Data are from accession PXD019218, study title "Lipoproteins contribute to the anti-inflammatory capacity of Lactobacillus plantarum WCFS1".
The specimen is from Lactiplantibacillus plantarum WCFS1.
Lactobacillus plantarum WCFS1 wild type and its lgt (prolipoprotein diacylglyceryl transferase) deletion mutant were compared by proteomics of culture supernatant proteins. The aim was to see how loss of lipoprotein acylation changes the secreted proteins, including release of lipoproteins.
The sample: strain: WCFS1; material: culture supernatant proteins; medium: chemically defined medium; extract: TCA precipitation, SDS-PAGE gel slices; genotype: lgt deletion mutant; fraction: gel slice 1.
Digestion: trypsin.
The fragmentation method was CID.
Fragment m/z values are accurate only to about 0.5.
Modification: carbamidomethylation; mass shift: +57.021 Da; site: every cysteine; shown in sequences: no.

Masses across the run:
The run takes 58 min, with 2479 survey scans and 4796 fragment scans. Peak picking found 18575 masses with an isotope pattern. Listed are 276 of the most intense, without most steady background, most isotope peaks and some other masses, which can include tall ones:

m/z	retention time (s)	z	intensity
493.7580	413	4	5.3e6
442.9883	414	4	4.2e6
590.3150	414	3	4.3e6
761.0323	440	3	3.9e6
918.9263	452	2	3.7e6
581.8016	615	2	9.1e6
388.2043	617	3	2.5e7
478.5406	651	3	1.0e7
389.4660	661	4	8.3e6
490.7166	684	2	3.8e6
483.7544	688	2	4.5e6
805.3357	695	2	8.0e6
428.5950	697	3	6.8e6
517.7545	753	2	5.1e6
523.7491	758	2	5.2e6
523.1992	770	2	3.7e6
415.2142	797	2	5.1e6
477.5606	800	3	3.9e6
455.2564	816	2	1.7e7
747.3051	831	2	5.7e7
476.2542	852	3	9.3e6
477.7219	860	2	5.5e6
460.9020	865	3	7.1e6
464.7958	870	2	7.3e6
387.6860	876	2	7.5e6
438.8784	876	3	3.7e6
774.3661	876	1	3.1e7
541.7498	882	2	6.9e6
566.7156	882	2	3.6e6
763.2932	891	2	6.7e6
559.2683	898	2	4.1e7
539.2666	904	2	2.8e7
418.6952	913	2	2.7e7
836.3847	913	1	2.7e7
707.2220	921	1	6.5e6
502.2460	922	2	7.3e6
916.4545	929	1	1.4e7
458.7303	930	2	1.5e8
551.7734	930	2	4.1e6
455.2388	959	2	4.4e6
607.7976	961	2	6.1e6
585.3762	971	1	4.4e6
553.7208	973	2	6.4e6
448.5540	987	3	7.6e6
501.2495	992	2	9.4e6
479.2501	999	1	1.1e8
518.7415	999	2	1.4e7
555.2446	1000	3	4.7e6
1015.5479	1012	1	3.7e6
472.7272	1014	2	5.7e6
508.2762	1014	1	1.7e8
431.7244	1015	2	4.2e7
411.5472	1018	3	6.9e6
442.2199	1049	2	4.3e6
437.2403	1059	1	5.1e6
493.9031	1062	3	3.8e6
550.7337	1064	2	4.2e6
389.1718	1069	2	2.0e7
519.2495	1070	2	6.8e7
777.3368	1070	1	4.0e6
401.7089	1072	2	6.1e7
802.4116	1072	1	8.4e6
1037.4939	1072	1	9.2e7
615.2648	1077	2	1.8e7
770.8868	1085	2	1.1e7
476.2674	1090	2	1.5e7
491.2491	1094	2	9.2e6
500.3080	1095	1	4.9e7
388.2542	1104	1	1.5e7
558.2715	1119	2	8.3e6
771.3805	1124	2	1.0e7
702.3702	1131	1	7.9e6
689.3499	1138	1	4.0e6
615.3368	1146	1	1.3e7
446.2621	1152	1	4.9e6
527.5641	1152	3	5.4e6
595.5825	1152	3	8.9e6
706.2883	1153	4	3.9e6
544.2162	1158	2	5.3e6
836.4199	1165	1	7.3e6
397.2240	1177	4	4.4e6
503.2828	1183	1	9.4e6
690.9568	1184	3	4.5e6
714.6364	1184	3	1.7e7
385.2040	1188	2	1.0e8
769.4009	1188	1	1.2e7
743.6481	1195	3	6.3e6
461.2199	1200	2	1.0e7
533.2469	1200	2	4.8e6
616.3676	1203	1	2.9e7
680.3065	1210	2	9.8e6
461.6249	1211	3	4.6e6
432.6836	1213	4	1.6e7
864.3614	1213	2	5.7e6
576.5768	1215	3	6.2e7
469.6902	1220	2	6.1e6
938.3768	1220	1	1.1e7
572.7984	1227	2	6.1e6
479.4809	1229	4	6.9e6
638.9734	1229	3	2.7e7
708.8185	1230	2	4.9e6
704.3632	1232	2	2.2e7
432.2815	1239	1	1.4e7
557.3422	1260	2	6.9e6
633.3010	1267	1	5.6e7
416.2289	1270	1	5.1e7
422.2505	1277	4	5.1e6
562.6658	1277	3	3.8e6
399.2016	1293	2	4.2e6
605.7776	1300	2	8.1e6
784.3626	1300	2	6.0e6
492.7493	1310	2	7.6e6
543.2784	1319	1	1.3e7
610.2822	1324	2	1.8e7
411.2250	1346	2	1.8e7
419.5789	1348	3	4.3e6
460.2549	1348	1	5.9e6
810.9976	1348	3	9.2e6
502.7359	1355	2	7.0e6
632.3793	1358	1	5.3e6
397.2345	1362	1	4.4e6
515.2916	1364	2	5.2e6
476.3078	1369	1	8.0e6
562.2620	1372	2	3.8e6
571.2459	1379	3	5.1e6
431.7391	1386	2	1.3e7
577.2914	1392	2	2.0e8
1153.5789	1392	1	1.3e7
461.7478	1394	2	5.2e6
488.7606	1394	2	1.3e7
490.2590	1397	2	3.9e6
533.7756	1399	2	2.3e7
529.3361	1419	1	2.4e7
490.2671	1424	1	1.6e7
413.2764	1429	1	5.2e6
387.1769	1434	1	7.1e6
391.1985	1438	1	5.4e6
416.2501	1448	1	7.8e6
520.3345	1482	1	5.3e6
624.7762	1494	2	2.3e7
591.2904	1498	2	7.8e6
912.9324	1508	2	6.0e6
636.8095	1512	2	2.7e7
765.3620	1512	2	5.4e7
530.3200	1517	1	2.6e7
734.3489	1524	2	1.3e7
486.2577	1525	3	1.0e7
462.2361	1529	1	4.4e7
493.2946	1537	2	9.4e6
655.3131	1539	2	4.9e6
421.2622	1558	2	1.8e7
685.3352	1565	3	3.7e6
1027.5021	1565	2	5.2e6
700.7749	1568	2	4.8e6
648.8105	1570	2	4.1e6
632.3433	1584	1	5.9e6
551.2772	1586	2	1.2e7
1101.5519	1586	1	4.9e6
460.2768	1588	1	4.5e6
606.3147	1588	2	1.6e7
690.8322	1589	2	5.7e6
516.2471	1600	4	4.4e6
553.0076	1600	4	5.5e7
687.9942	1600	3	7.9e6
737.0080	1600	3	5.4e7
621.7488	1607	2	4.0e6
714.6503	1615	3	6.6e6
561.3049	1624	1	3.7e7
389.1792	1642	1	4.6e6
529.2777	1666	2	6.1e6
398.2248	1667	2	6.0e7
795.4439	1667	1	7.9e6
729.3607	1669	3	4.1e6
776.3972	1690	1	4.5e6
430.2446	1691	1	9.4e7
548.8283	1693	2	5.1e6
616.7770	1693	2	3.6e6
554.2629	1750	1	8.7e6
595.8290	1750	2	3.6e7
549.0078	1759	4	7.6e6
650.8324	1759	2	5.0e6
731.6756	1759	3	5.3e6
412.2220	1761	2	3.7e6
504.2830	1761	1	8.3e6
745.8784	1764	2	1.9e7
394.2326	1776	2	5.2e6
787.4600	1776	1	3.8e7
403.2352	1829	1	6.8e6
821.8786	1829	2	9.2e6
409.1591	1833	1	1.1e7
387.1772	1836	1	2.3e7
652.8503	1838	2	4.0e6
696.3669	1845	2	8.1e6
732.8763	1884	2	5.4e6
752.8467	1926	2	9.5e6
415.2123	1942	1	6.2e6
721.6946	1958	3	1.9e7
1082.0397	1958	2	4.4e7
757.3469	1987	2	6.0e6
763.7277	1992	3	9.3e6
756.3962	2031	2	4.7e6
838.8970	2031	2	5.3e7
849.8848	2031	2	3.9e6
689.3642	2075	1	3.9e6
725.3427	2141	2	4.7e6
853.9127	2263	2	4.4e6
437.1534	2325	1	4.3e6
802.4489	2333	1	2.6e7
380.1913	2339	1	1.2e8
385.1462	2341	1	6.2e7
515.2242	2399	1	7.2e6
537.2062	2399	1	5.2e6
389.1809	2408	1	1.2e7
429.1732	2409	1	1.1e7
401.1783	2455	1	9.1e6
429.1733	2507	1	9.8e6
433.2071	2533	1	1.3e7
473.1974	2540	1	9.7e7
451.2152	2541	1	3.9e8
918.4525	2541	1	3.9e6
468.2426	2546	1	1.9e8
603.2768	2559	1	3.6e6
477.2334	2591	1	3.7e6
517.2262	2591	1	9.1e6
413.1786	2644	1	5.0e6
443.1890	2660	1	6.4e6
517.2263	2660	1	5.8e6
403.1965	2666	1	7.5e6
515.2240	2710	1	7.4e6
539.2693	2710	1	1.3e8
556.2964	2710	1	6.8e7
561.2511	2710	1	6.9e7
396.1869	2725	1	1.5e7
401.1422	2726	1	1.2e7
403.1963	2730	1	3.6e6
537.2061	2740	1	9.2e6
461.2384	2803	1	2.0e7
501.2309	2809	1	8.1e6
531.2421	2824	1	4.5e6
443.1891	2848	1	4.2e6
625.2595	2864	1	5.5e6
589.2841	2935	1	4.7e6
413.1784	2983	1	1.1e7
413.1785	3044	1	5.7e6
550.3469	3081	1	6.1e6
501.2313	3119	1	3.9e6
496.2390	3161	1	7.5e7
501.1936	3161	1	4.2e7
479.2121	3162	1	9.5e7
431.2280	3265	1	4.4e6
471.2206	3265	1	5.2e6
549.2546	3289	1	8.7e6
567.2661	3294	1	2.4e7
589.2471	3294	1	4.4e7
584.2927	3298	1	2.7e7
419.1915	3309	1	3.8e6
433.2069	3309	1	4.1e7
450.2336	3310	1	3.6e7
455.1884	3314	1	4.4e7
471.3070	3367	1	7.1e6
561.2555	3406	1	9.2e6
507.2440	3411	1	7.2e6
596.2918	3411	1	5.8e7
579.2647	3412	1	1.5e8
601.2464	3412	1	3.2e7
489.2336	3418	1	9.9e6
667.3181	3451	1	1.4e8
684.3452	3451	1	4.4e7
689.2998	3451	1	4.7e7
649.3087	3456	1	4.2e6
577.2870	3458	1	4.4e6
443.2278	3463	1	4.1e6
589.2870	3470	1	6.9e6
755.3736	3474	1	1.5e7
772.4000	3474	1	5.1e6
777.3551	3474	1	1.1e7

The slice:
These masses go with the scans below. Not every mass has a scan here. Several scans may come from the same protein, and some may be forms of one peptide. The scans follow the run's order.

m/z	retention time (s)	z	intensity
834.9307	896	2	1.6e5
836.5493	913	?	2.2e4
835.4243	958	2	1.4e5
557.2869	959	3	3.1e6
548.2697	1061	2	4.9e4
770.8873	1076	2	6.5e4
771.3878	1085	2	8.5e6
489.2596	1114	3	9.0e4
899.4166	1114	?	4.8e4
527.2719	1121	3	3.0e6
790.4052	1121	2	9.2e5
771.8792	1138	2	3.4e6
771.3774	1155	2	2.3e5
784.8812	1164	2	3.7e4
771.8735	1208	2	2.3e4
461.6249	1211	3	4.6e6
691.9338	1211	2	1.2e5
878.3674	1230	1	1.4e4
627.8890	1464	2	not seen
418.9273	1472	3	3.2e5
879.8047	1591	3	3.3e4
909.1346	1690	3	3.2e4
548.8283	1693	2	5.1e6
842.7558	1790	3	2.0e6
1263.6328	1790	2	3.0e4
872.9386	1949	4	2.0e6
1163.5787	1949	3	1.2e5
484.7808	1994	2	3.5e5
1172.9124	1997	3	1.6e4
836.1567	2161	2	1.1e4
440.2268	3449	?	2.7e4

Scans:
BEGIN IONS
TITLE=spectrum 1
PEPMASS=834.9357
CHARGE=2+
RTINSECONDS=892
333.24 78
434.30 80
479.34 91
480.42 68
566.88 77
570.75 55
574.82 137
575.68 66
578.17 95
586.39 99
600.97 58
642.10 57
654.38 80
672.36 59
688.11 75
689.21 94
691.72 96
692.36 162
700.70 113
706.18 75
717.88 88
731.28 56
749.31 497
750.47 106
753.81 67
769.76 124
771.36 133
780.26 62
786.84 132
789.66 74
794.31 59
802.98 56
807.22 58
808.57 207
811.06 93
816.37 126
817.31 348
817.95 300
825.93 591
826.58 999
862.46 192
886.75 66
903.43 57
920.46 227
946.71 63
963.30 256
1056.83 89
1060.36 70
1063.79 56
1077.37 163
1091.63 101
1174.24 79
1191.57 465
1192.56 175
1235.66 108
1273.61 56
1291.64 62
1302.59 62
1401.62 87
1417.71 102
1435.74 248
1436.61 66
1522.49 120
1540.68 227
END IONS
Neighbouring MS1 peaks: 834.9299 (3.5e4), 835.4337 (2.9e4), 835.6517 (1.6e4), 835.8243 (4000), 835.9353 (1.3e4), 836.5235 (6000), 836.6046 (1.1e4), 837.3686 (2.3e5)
Peak labels:
333.24	y3
434.30	y4
574.82	b11 2+
578.17	y6
689.21	b6-NH3
692.36	y7
706.18	b6
731.28	y8-H2O
749.31	y8
750.47	y8 M+1
771.36	y15 2+
825.93	parent-H2O 2+
862.46	y9
903.43	b8-NH3
920.46	b8
1091.63	b10
1191.57	y12
1192.56	y12 M+1
1235.66	b12
1273.61	y13-NH3
1417.71	b14-H2O
1435.74	b14
1540.68	y15
Possible peptides:
1. KSYVNNTLGNGSTVSK, firm, 99%
From: Oligopeptide ABC transporter, substrate binding protein (oppA, F9UN51)

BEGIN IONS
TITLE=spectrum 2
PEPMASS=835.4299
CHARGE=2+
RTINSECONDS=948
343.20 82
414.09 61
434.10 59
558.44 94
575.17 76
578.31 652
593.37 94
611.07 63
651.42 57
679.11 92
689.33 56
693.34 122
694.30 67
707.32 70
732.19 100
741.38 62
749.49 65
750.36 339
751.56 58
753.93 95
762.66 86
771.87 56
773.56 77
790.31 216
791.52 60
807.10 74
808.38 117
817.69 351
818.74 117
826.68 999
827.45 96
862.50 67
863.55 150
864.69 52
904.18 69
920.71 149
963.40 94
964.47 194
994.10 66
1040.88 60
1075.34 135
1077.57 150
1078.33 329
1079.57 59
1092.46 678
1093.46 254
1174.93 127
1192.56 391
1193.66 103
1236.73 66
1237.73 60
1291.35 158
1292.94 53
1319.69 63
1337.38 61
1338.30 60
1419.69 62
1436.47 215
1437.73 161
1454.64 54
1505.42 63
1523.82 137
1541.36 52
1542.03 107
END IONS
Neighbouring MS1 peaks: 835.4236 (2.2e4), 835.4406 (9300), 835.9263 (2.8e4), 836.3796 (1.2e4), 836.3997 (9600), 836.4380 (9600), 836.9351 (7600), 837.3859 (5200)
Against scan 1, this peptide measures about 0.99 Da heavier. Shared peaks include that scan's b8, y4 and y6.
Peak labels:
434.10	y4
575.17	b5-NH3
578.31	y6
689.33	b6-NH3
693.34	y7
694.30	y7 M+1
750.36	y8
751.56	y8 M+1
762.66	b15 2+ or y15-H2O 2+
790.31	b7-NH3
826.68	parent-H2O 2+
863.55	y9
864.69	y9 M+1
920.71	b8
964.47	y10
1078.33	y11
1092.46	b10
1093.46	b10 M+1
1192.56	y12
1193.66	y12 M+1
1236.73	b12
1237.73	b12 M+1
1291.35	y13
1319.69	b13-H2O
1419.69	b14-NH3
1437.73	y14-NH3
1454.64	y14
1523.82	b15
1542.03	y15
Possible peptides:
1. KSYVNNTLGN(deam)GSTVSK, firm, 99%
From: Oligopeptide ABC transporter, substrate binding protein (oppA, F9UN51)

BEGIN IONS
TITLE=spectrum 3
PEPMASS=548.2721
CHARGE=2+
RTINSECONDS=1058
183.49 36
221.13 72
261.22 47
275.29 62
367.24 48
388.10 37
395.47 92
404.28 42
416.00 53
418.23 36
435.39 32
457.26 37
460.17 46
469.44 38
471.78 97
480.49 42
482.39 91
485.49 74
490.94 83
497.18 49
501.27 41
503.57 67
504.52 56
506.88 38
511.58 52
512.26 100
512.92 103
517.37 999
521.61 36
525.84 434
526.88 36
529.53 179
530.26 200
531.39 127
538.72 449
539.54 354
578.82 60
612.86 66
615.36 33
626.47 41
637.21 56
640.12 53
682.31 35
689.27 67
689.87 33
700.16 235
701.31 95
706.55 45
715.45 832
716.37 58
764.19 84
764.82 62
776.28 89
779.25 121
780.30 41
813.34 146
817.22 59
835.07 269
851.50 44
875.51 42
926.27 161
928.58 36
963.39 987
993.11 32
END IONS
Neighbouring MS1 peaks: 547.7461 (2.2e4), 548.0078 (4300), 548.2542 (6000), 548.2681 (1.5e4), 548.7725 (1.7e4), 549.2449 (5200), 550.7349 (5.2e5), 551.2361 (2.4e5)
Peak labels:
221.13	b2
261.22	y2
482.39	b9 2+
689.27	y6
764.19	b7
776.28	y7
817.22	b8-H2O
835.07	b8
875.51	y8
963.39	b9
Possible peptides:
1. GYVSEDLAKN, good, 90%
From: Oligopeptide ABC transporter, substrate binding protein (oppA, F9UN51)

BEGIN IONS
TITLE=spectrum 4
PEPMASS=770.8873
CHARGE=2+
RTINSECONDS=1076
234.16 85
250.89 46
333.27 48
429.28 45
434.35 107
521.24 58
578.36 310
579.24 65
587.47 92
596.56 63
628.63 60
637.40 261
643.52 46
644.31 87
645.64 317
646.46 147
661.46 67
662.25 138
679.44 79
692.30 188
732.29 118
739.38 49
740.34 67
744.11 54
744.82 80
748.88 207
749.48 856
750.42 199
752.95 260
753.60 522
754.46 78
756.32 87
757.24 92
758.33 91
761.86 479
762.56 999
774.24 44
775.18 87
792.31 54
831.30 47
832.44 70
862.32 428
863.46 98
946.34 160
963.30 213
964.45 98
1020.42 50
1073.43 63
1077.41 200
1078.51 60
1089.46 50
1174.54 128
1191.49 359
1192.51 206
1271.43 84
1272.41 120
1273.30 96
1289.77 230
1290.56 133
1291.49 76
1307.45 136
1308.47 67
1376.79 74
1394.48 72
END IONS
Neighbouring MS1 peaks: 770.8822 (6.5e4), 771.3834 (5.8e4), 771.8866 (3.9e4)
Against scan 1, the neutral mass is about 128.10 Da lighter. Recurring here: that scan's y3, y4, y7, y8, y9 and y12. Moved by the same mass: that scan's b8 to 792.31 (b7 here), b14 to 1307.45 (b13 here).
Peak labels:
234.16	y2
250.89	b2
333.27	y3
434.35	y4
521.24	y5
578.36	y6 or b5
645.64	y13 2+
662.25	b6-NH3
679.44	b6
692.30	y7
732.29	y8-NH3
749.48	y8
750.42	y8 M+1
761.86	parent-H2O 2+
774.24	b7-H2O
775.18	b7-NH3
792.31	b7
831.30	b8-H2O
832.44	b8-NH3
862.32	y9
863.46	y9 M+1
946.34	b9-NH3 or y10-NH3
963.30	b9 or y10
1020.42	b10
1077.41	y11
1078.51	y11 M+1
1089.46	b11-H2O
1174.54	y12-NH3
1191.49	y12
1192.51	y12 M+1
1307.45	b13
1308.47	b13 M+1
1394.48	b14
Possible peptides:
1. SYVNNTLGNGSTVSK, firm, 99%
From: Oligopeptide ABC transporter, substrate binding protein (oppA, F9UN51)

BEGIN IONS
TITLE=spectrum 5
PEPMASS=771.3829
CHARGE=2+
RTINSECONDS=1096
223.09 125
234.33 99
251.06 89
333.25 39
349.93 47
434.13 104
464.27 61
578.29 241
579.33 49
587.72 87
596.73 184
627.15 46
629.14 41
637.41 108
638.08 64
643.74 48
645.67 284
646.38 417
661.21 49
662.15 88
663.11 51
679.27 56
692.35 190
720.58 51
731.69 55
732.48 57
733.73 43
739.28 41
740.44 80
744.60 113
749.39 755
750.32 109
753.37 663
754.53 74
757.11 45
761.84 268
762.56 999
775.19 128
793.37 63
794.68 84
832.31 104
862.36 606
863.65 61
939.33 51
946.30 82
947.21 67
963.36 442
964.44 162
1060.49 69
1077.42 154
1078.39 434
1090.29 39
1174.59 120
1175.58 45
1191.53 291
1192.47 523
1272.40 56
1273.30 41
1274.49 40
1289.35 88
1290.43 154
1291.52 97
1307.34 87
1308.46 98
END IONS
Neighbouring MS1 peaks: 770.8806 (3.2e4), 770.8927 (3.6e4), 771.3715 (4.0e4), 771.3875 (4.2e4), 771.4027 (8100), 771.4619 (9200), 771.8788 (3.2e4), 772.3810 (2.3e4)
Compared with scan 4, this peptide measures about 0.99 Da heavier. The peaks in common include that scan's b2, y3, y4, y7, y8 and y9.
Peak labels:
223.09	a2
251.06	b2
333.25	y3
349.93	b3
434.13	y4
464.27	b4
578.29	y6
587.72	y12-H2O 2+
596.73	y12 2+
637.41	y13-H2O 2+
646.38	y13 2+
662.15	b6-H2O
692.35	y7
749.39	y8
750.32	y8 M+1
762.56	parent-H2O 2+
775.19	b7-H2O
793.37	b7
832.31	b8-H2O
862.36	y9
946.30	b9-H2O or y10-NH3
963.36	y10
1060.49	y11-H2O
1078.39	y11
1090.29	b11-H2O
1174.59	y12-H2O
1191.53	b12-H2O
1192.47	y12
1290.43	b13-H2O
1308.46	b13
Possible peptides:
1. SYVNN(deam)TLGNGSTVSK, fair, 80%
2. SYVN(deam)NTLGNGSTVSK, speculative, 20%
The peaks do not settle the modification site.
From: Oligopeptide ABC transporter, substrate binding protein (oppA, F9UN51)

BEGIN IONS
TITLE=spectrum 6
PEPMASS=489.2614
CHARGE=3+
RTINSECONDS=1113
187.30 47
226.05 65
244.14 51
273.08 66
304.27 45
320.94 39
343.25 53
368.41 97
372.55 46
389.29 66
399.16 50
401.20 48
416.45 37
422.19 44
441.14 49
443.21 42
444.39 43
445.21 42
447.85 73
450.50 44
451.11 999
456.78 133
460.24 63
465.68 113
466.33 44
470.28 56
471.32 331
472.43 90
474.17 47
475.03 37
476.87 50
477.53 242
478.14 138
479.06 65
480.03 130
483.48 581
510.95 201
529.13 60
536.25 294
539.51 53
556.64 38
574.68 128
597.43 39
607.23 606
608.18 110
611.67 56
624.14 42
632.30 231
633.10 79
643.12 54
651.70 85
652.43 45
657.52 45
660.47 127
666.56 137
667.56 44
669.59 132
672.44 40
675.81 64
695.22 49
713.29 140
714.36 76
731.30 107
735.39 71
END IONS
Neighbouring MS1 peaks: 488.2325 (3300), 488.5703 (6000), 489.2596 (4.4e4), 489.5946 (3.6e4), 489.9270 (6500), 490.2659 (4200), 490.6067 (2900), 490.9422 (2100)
Peak labels:
368.41	y6 2+
389.29	y3
451.11	y12 3+
456.78	b9-H2O 2+
465.68	b9 2+
483.48	parent-H2O 3+
510.95	y9 2+
536.25	y4
574.68	y10 2+
607.23	y5
608.18	y5 M+1
632.30	y11 2+
660.47	b12 2+ or b6
713.29	b7-H2O
714.36	b7-H2O M+1
731.30	b7
735.39	y6
Possible peptides:
1. DSDKTLAKAFQNK, firm, 99%
From: Oligopeptide ABC transporter, substrate binding protein (oppA, F9UN51)

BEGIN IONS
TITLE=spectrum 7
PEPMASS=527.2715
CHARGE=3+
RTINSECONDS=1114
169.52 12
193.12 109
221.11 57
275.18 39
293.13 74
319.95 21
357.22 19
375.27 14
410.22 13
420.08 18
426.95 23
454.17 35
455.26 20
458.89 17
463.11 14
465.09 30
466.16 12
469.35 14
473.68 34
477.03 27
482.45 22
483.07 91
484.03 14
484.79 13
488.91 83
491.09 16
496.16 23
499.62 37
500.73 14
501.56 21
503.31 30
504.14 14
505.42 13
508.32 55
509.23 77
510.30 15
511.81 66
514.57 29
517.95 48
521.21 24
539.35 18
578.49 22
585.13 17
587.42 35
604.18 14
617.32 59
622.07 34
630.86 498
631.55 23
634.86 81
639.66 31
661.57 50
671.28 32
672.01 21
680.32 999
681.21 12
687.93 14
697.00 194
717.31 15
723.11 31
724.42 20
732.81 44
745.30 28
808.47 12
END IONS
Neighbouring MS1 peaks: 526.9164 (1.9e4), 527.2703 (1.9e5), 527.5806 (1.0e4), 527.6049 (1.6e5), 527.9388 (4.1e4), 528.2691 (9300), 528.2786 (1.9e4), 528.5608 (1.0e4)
Compared with scan 3, this peptide measures about 484.26 Da heavier. Shared peaks include that scan's b2 and b9 2+. Moved by the same mass: that scan's y2 to 745.30 (y7 here).
Peak labels:
193.12	a2
221.11	b2
482.45	b9 2+
503.31	y5
587.42	y11 2+
617.32	y6
630.86	y12 2+
680.32	y13 2+
745.30	y7
Possible peptides:
1. GYVSEDLAKNPTTGK, firm, 99%
From: Oligopeptide ABC transporter, substrate binding protein (oppA, F9UN51)

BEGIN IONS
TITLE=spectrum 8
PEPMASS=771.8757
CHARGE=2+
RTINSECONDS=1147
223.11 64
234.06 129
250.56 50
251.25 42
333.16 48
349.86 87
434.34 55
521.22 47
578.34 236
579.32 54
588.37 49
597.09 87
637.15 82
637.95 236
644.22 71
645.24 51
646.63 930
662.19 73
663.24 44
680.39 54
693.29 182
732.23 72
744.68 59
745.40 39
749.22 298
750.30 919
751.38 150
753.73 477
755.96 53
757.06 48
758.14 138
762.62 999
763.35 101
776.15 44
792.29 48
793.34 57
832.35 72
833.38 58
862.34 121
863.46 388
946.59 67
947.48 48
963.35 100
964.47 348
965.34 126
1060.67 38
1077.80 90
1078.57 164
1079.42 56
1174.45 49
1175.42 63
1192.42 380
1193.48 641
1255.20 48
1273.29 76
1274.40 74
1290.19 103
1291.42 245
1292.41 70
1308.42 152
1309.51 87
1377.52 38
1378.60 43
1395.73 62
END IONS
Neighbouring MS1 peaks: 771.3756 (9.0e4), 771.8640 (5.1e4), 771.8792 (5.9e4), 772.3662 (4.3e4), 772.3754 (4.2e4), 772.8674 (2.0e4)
Against scan 4, the neutral mass is about 1.98 Da heavier. Shared peaks include that scan's y2, y3, y4 and y5.
Peak labels:
223.11	a2
234.06	y2
333.16	y3
434.34	y4
521.22	y5
578.34	y6
597.09	y12 2+
637.95	y13-H2O 2+
646.63	y13 2+
662.19	b6-H2O
693.29	y7
732.23	y8-H2O
750.30	y8
751.38	y8 M+1
762.62	parent-H2O 2+
793.34	b7
832.35	b8-H2O
863.46	y9
964.47	y10
1078.57	y11
1079.42	y11 M+1
1175.42	y12-H2O
1192.42	b12-H2O
1193.48	y12
1291.42	b13-H2O
1378.60	b14-H2O
Possible peptides:
1. SYVN(deam)NTLGN(deam)GSTVSK, good, 85%
2. SYVNN(deam)TLGN(deam)GSTVSK, speculative, 15%
The peaks do not settle the modification site.
From: Oligopeptide ABC transporter, substrate binding protein (oppA, F9UN51)

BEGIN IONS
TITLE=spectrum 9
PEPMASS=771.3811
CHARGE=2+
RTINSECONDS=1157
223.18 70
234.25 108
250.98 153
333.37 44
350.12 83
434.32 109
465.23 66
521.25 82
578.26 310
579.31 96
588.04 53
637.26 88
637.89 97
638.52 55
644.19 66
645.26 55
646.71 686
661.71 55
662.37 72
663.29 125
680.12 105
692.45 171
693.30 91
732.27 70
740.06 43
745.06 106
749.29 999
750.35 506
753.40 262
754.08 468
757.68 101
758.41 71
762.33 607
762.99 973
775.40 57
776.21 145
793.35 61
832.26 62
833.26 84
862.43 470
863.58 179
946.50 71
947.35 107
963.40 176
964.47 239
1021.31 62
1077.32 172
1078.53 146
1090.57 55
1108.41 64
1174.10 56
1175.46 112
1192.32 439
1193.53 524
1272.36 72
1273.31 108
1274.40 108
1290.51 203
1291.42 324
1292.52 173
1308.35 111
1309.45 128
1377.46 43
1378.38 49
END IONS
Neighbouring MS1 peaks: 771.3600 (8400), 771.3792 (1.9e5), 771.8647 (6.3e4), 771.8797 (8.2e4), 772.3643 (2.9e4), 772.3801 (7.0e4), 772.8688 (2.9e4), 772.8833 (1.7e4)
Compared with scan 8, the neutral mass is about 0.99 Da lighter. Recurring here: scan 8's b7, y2, y3, y4, y5, y6 and y13 2+.
Peak labels:
223.18	a2
234.25	y2
250.98	b2
333.37	y3
350.12	b3
434.32	y4
465.23	b4
521.25	y5
578.26	y6
637.26	y13-H2O 2+
646.71	y13 2+
662.37	b6-H2O
663.29	b6-NH3
680.12	b6
692.45	y7
693.30	y7 M+1
732.27	y8-NH3
749.29	y8
750.35	y8 M+1
762.33	parent-H2O 2+
775.40	b7-H2O
776.21	b7-NH3
793.35	b7
832.26	b8-H2O
833.26	b8-NH3
862.43	y9
863.58	y9 M+1
947.35	b9-NH3
963.40	y10
964.47	b9
1021.31	b10
1077.32	y11
1090.57	b11-H2O
1108.41	b11
1175.46	y12-NH3
1192.32	y12
1290.51	b13-H2O
1291.42	y13
1292.52	y13 M+1
1308.35	b13
1377.46	b14-H2O
1378.38	b14-NH3
Possible peptides:
1. SYVN(deam)NTLGNGSTVSK, fair, 80%
2. SYVNN(deam)TLGNGSTVSK, speculative, 15%
The peaks do not settle the modification site.
From: Oligopeptide ABC transporter, substrate binding protein (oppA, F9UN51)

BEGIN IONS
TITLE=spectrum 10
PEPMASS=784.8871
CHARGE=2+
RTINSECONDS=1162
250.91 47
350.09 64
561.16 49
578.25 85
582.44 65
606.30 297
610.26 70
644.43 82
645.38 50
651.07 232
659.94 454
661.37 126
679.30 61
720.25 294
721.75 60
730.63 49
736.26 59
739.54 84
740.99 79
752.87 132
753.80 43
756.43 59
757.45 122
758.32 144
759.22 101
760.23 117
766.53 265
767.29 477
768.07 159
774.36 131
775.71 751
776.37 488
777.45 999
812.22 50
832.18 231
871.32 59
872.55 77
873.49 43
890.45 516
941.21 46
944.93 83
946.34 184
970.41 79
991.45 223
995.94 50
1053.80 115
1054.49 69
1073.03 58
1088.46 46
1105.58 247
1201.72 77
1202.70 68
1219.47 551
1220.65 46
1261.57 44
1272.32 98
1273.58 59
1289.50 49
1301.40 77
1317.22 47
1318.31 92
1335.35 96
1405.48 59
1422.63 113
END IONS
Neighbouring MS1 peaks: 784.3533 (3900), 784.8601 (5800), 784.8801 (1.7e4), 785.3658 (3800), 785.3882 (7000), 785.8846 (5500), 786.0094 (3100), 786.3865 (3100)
Peak labels:
350.09	b3
561.16	b5-NH3
578.25	b5
606.30	y6
610.26	y12 2+
659.94	y13 2+
661.37	b6-H2O
679.30	b6
720.25	y7
774.36	b7-H2O
775.71	parent-H2O 2+
777.45	y8
872.55	y9-H2O
890.45	y9
946.34	b9-NH3
991.45	y10
1088.46	y11-NH3
1105.58	y11
1219.47	y12
1220.65	y12 M+1
1422.63	b14
Possible peptides:
1. SYVNNTLGNGS(fo)TVSK, tentative, 45%
2. SYVNNTLGNGSTVS(fo)K, speculative, 35%
3. SYVNNTLGNGST(fo)VSK, speculative, 10%
The peaks do not settle the modification site.
From: Oligopeptide ABC transporter, substrate binding protein (oppA, F9UN51)

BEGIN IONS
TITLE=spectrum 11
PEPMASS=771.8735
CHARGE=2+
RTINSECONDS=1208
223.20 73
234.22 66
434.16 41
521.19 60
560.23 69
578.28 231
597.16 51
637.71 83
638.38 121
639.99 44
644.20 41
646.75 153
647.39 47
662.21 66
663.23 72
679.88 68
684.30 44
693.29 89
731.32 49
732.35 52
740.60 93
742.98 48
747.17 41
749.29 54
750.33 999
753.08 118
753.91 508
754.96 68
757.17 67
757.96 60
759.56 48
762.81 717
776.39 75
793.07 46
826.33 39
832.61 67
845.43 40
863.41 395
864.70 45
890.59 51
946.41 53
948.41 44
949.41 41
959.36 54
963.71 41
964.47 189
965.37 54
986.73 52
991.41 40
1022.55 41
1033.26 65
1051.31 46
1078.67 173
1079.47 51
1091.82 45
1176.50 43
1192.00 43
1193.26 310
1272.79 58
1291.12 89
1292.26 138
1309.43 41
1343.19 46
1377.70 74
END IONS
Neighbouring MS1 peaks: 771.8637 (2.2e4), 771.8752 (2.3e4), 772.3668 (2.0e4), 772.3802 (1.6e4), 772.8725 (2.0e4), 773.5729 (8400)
The same precursor as scan 8. The peaks in common include that scan's y5, y6, y7, y8, y9, y10, y11 and y13 2+.
Peak labels:
223.20	a2
234.22	y2
434.16	y4
521.19	y5
560.23	y6-H2O
578.28	y6
637.71	y13-H2O 2+
646.75	y13 2+
662.21	b6-H2O
663.23	b6-NH3
693.29	y7
732.35	y8-H2O
750.33	y8
762.81	parent-H2O 2+
776.39	b7-NH3
845.43	y9-H2O
863.41	y9
946.41	y10-H2O
948.41	b9-NH3
964.47	y10
965.37	b9
1022.55	b10
1078.67	y11
1176.50	y12-NH3
1309.43	b13
Possible peptides:
1. SYVN(deam)NTLGN(deam)GSTVSK, good, 85%
2. SYVNN(deam)TLGN(deam)GSTVSK, speculative, 15%
The peaks do not settle the modification site.
From: Oligopeptide ABC transporter, substrate binding protein (oppA, F9UN51)

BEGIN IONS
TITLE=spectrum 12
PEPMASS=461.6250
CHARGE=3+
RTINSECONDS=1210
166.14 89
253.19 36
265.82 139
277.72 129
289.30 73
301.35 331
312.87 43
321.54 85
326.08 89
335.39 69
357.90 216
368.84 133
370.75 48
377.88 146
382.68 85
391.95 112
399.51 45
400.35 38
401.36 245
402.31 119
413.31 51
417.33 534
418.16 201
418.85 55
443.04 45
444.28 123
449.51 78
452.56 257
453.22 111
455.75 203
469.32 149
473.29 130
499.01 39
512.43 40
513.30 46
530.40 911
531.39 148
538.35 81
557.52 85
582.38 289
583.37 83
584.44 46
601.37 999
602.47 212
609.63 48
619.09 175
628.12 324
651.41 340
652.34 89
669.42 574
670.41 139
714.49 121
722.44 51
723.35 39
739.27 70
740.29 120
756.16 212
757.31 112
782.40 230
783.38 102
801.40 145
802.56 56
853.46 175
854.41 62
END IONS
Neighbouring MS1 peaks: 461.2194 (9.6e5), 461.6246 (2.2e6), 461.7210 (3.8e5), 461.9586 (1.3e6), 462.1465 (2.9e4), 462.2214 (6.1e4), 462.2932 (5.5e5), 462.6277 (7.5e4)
Peak labels:
253.19	b2-NH3
265.82	y4 2+
301.35	y5 2+
335.39	b6 2+
357.90	y6 2+
391.95	b7 2+
401.36	y7 2+
417.33	y3
418.16	y3 M+1
455.75	parent-H2O 3+
469.32	b4
512.43	y4-H2O
513.30	y4-NH3
530.40	y4
531.39	y4 M+1
557.52	y10 2+
582.38	b5
601.37	y5
602.47	y5 M+1
619.09	b11 2+
651.41	b6-H2O
652.34	b6-H2O M+1
669.42	b6
670.41	b6 M+1
714.49	y6
782.40	b7
783.38	b7 M+1
801.40	y7
802.56	y7 M+1
853.46	b8
854.41	b8 M+1
Possible peptides:
1. IRQALSLAINRK, firm, 99%
From: Oligopeptide ABC transporter, substrate binding protein (oppA, F9UN51)

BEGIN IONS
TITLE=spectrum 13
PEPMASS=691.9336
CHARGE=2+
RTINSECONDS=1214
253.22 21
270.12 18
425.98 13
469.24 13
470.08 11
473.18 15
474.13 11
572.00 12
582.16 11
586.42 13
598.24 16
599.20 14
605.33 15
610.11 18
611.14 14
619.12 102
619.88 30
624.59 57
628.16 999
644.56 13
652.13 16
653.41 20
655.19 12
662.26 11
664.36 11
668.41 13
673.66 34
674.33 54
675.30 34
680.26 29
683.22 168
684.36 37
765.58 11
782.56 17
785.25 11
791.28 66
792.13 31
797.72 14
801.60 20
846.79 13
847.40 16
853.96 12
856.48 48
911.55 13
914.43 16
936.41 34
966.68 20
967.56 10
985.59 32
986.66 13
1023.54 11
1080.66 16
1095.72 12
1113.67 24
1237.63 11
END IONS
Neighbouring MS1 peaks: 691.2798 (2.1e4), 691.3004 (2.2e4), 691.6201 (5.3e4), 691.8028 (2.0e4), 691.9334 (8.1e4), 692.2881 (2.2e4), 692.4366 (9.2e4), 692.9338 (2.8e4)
Peak labels:
253.22	b2-NH3
619.12	b11 2+
683.22	parent-H2O 2+
801.60	y7
985.59	y9
986.66	y9 M+1
1113.67	y10
Possible peptides:
1. IRQALSLAINRK, firm, 99%
From: Oligopeptide ABC transporter, substrate binding protein (oppA, F9UN51)

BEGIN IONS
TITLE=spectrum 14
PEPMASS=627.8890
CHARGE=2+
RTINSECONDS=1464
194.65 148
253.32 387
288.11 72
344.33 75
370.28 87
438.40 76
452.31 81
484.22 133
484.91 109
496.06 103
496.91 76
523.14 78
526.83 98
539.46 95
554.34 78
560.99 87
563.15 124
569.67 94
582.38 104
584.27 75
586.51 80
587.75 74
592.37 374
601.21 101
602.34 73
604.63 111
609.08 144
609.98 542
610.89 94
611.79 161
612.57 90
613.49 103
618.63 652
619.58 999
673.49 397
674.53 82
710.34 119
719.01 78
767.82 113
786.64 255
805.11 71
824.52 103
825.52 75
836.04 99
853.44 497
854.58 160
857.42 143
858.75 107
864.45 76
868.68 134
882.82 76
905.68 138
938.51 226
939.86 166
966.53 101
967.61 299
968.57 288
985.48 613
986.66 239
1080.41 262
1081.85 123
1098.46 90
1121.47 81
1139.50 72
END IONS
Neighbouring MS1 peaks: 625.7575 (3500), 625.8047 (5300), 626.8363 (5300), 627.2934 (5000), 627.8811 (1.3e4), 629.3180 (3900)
Compared with scan 13, the neutral mass is about 128.09 Da lighter. Moved by the same mass: scan 13's y7 to 673.49 (y6 here), y9 to 857.42 (y8 here), y10 to 985.48 (y9 here).
Peak labels:
370.28	a3
452.31	b4-NH3
554.34	a5
582.38	b5
586.51	y5
618.63	parent-H2O 2+
673.49	y6
674.53	y6 M+1
786.64	y7
853.44	b8
854.58	b8 M+1
857.42	y8
966.53	b9
985.48	y9
986.66	y9 M+1
1080.41	b10
Possible peptides:
1. IRQALSLAINR, firm, 99%
From: Oligopeptide ABC transporter, substrate binding protein (oppA, F9UN51)

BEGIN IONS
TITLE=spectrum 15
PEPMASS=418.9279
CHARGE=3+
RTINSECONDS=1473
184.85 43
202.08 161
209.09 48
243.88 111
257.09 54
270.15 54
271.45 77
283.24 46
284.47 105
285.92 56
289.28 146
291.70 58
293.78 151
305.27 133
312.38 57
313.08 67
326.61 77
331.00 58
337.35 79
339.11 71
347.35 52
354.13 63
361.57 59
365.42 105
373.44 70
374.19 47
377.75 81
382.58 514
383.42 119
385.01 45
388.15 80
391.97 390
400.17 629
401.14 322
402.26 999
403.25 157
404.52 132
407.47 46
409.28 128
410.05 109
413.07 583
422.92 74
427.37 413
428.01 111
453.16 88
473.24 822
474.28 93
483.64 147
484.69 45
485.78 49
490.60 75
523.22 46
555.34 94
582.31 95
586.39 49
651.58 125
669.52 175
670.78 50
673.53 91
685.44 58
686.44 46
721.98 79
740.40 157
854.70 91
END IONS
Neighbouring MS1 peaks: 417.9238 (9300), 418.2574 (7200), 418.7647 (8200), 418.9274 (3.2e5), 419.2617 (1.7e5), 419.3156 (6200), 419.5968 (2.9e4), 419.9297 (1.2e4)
Same neutral mass as scan 14, at another charge and at about the same time. The peaks in common include scan 14's b5, y5 and y6.
Peak labels:
270.15	b2
289.28	y2
291.70	b5 2+
293.78	y5 2+
337.35	y6 2+
391.97	b7 2+
402.26	y3
403.25	y3 M+1
413.07	parent-H2O 3+
427.37	b8 2+
473.24	y4
474.28	y4 M+1
582.31	b5
586.39	y5
669.52	b6
673.53	y6
Possible peptides:
1. IRQALSLAINR, good, 90%
From: Oligopeptide ABC transporter, substrate binding protein (oppA, F9UN51)

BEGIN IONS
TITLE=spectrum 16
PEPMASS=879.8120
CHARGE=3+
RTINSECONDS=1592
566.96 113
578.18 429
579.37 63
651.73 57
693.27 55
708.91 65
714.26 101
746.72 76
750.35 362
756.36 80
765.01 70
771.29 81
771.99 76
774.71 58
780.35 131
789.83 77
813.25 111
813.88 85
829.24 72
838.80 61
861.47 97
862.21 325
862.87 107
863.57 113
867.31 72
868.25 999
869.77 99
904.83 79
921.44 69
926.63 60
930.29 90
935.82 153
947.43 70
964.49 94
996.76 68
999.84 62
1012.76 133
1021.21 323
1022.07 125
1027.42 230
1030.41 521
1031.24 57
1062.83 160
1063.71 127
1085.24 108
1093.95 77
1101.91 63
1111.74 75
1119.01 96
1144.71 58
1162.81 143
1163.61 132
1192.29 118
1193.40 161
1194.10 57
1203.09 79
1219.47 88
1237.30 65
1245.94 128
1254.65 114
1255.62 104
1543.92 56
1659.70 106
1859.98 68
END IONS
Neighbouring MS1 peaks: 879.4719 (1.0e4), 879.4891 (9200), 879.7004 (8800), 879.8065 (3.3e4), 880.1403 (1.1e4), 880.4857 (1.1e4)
Peak labels:
578.18	y6
579.37	y6 M+1
693.27	y7
708.91	y20 3+
714.26	b13-H2O 2+ or b13-NH3 2+
750.35	y8
780.35	b14 2+
813.25	y23 3+
863.57	y9
947.43	y10-NH3
964.49	y10
1021.21	b19-H2O 2+
1027.42	y19 2+
1030.41	b19 2+
1062.83	y20 2+
1101.91	b21 2+
1119.01	y21 2+
1162.81	y22 2+
1192.29	y12
1219.47	y23 2+
1245.94	b24 2+ or y24-H2O 2+
1254.65	y24 2+
Possible peptides:
1. QALSLAINRKSYVNNTLGN(deam)GSTVSK picked at isotope +1, fair, 70%
2. QALSLAINRKSYVN(deam)NTLGN(deam)GSTVSK, speculative, 10%
3. Q(deam)ALSLAINRKSYVNNTLGN(deam)GSTVSK, speculative, 5%
From: Oligopeptide ABC transporter, substrate binding protein (oppA, F9UN51)

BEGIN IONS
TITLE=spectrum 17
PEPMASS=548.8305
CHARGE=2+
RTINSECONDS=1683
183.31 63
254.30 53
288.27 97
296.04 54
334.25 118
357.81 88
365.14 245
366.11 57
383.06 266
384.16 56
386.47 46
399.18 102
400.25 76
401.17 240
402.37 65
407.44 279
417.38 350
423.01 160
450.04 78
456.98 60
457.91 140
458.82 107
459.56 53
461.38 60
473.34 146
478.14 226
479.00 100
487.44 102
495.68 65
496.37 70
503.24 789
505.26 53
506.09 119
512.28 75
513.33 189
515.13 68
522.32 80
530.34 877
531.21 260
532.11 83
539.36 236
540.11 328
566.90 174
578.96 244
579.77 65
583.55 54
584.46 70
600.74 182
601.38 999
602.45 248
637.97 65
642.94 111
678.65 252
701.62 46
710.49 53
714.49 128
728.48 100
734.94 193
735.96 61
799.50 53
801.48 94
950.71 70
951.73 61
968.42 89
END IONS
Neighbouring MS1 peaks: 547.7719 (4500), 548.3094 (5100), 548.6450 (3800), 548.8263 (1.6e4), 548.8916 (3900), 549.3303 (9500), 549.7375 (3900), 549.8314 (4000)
Against scan 12, the neutral mass is about 286.21 Da lighter. The peaks in common include that scan's y3, y4, y5, y6, y6 2+, y7 and y7 2+. Moved by the same mass: that scan's b5 to 296.04 (b3 here), b6 to 383.06 (b4 here), b7 to 496.37 (b5 here).
Peak labels:
296.04	b3
357.81	y6 2+
365.14	b4-H2O
383.06	b4
384.16	b4 M+1
399.18	y3-H2O
401.17	y7 2+
417.38	y3
457.91	y8 2+
478.14	b5-H2O
496.37	b5
512.28	y4-H2O
513.33	y4-NH3
530.34	y4
531.21	y4 M+1
540.11	parent-H2O 2+
584.46	y5-NH3
601.38	y5
602.45	y5 M+1
714.49	y6
801.48	y7
950.71	b9
Possible peptides:
1. (pyro)-QALSLAINRK, firm, 99%
From: Oligopeptide ABC transporter, substrate binding protein (oppA, F9UN51)

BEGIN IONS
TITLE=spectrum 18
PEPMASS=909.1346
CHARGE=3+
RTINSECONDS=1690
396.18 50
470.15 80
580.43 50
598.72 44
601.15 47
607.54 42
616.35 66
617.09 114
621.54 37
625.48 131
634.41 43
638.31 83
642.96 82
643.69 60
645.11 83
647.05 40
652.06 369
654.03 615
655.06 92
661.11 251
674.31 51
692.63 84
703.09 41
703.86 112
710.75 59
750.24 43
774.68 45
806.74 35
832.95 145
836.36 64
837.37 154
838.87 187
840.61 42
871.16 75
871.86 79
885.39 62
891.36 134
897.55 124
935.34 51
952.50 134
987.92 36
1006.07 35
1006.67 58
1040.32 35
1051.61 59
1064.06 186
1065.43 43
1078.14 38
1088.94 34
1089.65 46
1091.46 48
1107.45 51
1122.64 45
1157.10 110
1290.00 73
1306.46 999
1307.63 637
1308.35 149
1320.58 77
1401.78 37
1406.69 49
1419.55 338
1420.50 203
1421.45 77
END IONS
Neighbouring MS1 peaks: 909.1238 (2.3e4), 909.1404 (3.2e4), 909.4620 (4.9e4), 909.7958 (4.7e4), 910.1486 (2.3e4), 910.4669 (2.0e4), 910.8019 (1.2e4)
Peak labels:
396.18	b4-H2O
625.48	b12 2+
652.06	b13-H2O 2+ or b13-NH3 2+
654.03	y12 2+
661.11	b13 2+
674.31	y6
703.86	y13 2+ or y20-H2O 3+
837.37	y7
838.87	y24 3+
935.34	y8-NH3
952.50	y8
1006.67	y19 2+
1051.61	y9
1064.06	y20 2+
1122.64	y10
1290.00	b25 2+
1306.46	y12 or y25 2+
1320.58	b13
1419.55	b14
1420.50	b14 M+1
Possible peptides:
1. NPTTGKDFTTDAAVPSAVDYNLTKAK, good, 90%
From: Oligopeptide ABC transporter, substrate binding protein (oppA, F9UN51)

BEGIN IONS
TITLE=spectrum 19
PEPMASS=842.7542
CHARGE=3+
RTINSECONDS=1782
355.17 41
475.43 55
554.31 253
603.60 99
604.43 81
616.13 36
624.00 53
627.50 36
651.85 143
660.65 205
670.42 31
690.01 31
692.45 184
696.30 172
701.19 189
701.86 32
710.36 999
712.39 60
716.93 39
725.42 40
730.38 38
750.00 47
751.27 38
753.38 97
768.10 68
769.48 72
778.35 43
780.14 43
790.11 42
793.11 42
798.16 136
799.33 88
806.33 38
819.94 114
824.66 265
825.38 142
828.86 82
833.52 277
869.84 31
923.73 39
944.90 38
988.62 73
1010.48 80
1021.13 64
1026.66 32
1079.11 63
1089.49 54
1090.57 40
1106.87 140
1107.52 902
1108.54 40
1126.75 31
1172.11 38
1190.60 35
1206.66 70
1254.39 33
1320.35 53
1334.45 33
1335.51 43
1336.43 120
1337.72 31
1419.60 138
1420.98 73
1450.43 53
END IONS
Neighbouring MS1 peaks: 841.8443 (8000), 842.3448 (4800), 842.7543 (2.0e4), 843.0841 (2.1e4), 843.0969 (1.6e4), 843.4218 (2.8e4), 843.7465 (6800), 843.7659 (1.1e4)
Against scan 18, the neutral mass is about 199.14 Da lighter. The peaks in common include that scan's b13 2+ and b14. Shifted by that mass, divided by the ion's charge: scan 18's b25 2+ to 1190.60 (b23 2+ here), y6 to 475.43 (y4 here), y8 to 753.38 (y6 here), y12 2+ to 554.31 (y10 2+ here).
Peak labels:
475.43	y4
554.31	y10 2+
651.85	b13-H2O 2+
660.65	b13 2+
696.30	b7-H2O
701.19	b14-H2O 2+
710.36	b14 2+
753.38	y6
824.66	y16-H2O 2+
828.86	b17-H2O 2+
833.52	y16 2+
944.90	b19 2+
1010.48	y9
1026.66	b20 2+
1089.49	y10-H2O
1107.52	y10
1108.54	y10 M+1
1190.60	b23 2+
1419.60	b14
Possible peptides:
1. NPTTGKDFTTDAAVPSAVDYNLTK, good, 90%
From: Oligopeptide ABC transporter, substrate binding protein (oppA, F9UN51)

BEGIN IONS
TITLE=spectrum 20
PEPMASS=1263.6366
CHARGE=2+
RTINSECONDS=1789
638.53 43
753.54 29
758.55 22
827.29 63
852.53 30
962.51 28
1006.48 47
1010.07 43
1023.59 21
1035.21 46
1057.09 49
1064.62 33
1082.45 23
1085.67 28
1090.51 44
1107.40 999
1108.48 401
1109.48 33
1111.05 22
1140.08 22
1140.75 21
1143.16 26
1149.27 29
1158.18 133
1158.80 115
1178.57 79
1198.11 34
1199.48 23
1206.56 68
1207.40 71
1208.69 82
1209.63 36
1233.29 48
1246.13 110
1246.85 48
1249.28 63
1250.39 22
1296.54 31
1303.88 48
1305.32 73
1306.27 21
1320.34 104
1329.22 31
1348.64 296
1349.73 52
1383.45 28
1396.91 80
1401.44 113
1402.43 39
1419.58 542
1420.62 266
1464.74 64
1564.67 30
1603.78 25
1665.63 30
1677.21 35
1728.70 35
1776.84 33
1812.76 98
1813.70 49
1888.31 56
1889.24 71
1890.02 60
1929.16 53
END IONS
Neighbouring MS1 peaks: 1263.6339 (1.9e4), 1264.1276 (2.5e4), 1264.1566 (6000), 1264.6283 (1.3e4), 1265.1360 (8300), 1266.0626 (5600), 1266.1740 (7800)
Relative to scan 18, the neutral mass is about 199.12 Da lighter. Recurring here: scan 18's b13 and b14. Moved by the same mass: that scan's y9 to 852.53 (y7 here).
Peak labels:
852.53	y7
962.51	b9
1057.09	y20 2+
1090.51	y10-NH3
1107.40	y10
1108.48	y10 M+1
1158.18	y22 2+
1178.57	b11
1206.56	y11
1249.28	b12
1250.39	b12 M+1
1320.34	b13
1348.64	y13
1349.73	y13 M+1
1401.44	b14-H2O
1419.58	b14
1420.62	b14 M+1
1564.67	y15
1603.78	b16
1665.63	y16
1812.76	y17
1813.70	y17 M+1
Possible peptides:
1. NPTTGKDFTTDAAVPSAVDYNLTK, firm, 99%
From: Oligopeptide ABC transporter, substrate binding protein (oppA, F9UN51)

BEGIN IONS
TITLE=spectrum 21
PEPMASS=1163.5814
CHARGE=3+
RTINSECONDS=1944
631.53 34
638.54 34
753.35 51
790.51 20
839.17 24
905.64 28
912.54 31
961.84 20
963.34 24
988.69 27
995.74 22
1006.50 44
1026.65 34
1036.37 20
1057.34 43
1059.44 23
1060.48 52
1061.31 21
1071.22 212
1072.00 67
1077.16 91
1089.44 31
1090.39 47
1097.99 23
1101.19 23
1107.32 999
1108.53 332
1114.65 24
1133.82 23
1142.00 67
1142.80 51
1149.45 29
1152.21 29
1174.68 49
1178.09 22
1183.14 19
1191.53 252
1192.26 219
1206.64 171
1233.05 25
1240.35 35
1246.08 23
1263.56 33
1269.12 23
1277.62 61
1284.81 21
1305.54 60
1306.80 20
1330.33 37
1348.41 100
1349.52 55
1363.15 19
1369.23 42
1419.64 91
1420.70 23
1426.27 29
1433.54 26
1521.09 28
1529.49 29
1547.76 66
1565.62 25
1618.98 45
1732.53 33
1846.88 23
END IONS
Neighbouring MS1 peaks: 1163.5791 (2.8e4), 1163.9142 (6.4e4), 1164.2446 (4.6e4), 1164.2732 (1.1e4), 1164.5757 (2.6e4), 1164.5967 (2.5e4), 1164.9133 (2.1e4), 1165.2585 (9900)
Against scan 19, this peptide measures about 962.48 Da heavier. Shared peaks include scan 19's y6. Moved by the same mass, divided by the ion's charge: that scan's b13 2+ to 1142.00 (b22 2+ here), b14 2+ to 1191.53 (b23 2+ here), b19 2+ to 1426.27 (b28 2+ here).
Peak labels:
753.35	y6
912.54	b17 2+
963.34	b9
1059.44	b10-H2O
1060.48	b10-NH3
1061.31	b10-NH3 M+1
1071.22	b20 2+
1077.16	b10
1089.44	y10-H2O
1107.32	y10 or y21 2+
1142.00	b22 2+
1174.68	b11
1191.53	b23 2+
1206.64	y11
1240.35	b24 2+
1263.56	y24 2+
1277.62	y12
1348.41	y13
1349.52	y13 M+1
1419.64	y27 2+
1426.27	b28 2+
1433.54	b14
1547.76	y15-NH3
Possible peptides:
1. GYVSEDLAKNPTTGKDFTTDAAVPSAVDYNLTK, firm, 99%
From: Oligopeptide ABC transporter, substrate binding protein (oppA, F9UN51)

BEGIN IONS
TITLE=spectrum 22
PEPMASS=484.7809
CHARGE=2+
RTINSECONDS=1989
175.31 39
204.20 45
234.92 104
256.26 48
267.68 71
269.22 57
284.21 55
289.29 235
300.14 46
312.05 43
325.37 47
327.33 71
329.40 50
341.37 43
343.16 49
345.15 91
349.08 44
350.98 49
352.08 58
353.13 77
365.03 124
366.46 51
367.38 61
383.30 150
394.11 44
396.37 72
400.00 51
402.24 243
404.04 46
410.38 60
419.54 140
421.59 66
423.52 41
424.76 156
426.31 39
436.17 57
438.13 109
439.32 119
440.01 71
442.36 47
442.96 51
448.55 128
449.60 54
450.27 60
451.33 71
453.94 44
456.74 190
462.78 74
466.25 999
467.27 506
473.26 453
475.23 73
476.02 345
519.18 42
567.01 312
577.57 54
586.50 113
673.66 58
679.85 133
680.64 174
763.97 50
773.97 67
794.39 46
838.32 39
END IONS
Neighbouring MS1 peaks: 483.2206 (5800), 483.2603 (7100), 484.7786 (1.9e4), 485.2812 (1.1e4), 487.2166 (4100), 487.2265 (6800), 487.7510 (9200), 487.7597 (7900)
Relative to scan 17, this peptide measures about 128.10 Da lighter. Shared peaks include scan 17's b4. Moved by the same mass: that scan's y3 to 289.29 (y2 here), y4 to 402.24 (y3 here), y5 to 473.26 (y4 here), y6 to 586.50 (y5 here).
Peak labels:
175.31	y1
289.29	y2
383.30	b4
402.24	y3
473.26	y4
476.02	parent-H2O 2+
586.50	y5
680.64	b7
794.39	b8
Possible peptides:
1. (pyro)-QALSLAINR, firm, 99%
From: Oligopeptide ABC transporter, substrate binding protein (oppA, F9UN51)

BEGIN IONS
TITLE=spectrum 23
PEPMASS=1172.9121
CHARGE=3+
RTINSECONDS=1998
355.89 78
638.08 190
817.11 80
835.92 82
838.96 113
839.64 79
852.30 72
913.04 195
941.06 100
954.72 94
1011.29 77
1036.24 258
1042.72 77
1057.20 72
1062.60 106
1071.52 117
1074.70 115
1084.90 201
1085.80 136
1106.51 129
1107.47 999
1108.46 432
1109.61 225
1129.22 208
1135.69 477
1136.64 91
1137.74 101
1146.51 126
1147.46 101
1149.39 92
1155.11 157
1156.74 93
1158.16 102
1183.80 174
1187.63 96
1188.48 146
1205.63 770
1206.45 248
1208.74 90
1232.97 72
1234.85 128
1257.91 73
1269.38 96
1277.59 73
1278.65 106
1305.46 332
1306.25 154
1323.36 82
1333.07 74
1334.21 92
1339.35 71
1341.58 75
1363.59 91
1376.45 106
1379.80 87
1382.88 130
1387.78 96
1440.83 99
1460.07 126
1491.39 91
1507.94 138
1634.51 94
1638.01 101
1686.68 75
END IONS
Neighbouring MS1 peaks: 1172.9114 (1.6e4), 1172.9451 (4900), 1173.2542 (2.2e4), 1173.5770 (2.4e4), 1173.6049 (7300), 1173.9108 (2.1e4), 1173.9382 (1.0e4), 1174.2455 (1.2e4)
Peak labels: none made
Possible peptides: none found

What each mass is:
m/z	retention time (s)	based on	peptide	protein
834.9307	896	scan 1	KSYVNNTLGNGSTVSK	oppA
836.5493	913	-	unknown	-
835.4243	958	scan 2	KSYVNNTLGN(deam)GSTVSK	oppA
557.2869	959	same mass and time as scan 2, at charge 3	KSYVNNTLGN(deam)GSTVSK	oppA
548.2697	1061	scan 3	GYVSEDLAKN	oppA
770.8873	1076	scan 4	SYVNNTLGNGSTVSK	oppA
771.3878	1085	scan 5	SYVNN(deam)TLGNGSTVSK (site uncertain)	oppA
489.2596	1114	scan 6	DSDKTLAKAFQNK	oppA
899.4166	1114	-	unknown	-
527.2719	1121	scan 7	GYVSEDLAKNPTTGK	oppA
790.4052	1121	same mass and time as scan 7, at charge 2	GYVSEDLAKNPTTGK	oppA
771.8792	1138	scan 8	SYVN(deam)NTLGN(deam)GSTVSK (site uncertain)	oppA
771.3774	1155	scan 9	SYVN(deam)NTLGNGSTVSK (site uncertain)	oppA
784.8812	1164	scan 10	SYVNNTLGNGS(fo)TVSK (site uncertain)	oppA
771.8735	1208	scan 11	SYVN(deam)NTLGN(deam)GSTVSK (site uncertain)	oppA
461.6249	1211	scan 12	IRQALSLAINRK	oppA
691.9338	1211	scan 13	IRQALSLAINRK	oppA
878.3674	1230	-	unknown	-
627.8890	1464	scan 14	IRQALSLAINR	oppA
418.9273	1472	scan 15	IRQALSLAINR	oppA
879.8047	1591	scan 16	QALSLAINRKSYVNNTLGN(deam)GSTVSK picked at isotope +1 (modification uncertain)	oppA
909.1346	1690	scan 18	NPTTGKDFTTDAAVPSAVDYNLTKAK	oppA
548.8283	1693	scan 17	(pyro)-QALSLAINRK	oppA
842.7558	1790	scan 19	NPTTGKDFTTDAAVPSAVDYNLTK	oppA
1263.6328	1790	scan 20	NPTTGKDFTTDAAVPSAVDYNLTK	oppA
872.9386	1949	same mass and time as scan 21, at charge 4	GYVSEDLAKNPTTGKDFTTDAAVPSAVDYNLTK	oppA
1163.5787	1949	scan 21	GYVSEDLAKNPTTGKDFTTDAAVPSAVDYNLTK	oppA
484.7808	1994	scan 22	(pyro)-QALSLAINR	oppA
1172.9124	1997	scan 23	unknown	-
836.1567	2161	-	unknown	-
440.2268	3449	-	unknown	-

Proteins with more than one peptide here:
- Scans 1, 2, 3, 4, 5, 6, 7, 8, 9, 10, 11, 12, 13, 14, 15, 16, 17, 18, 19, 20, 21 and 22: 13 peptides of Oligopeptide ABC transporter, substrate binding protein (oppA, F9UN51). These scans cover residues 299-311 and 313-374 of its 547 residues.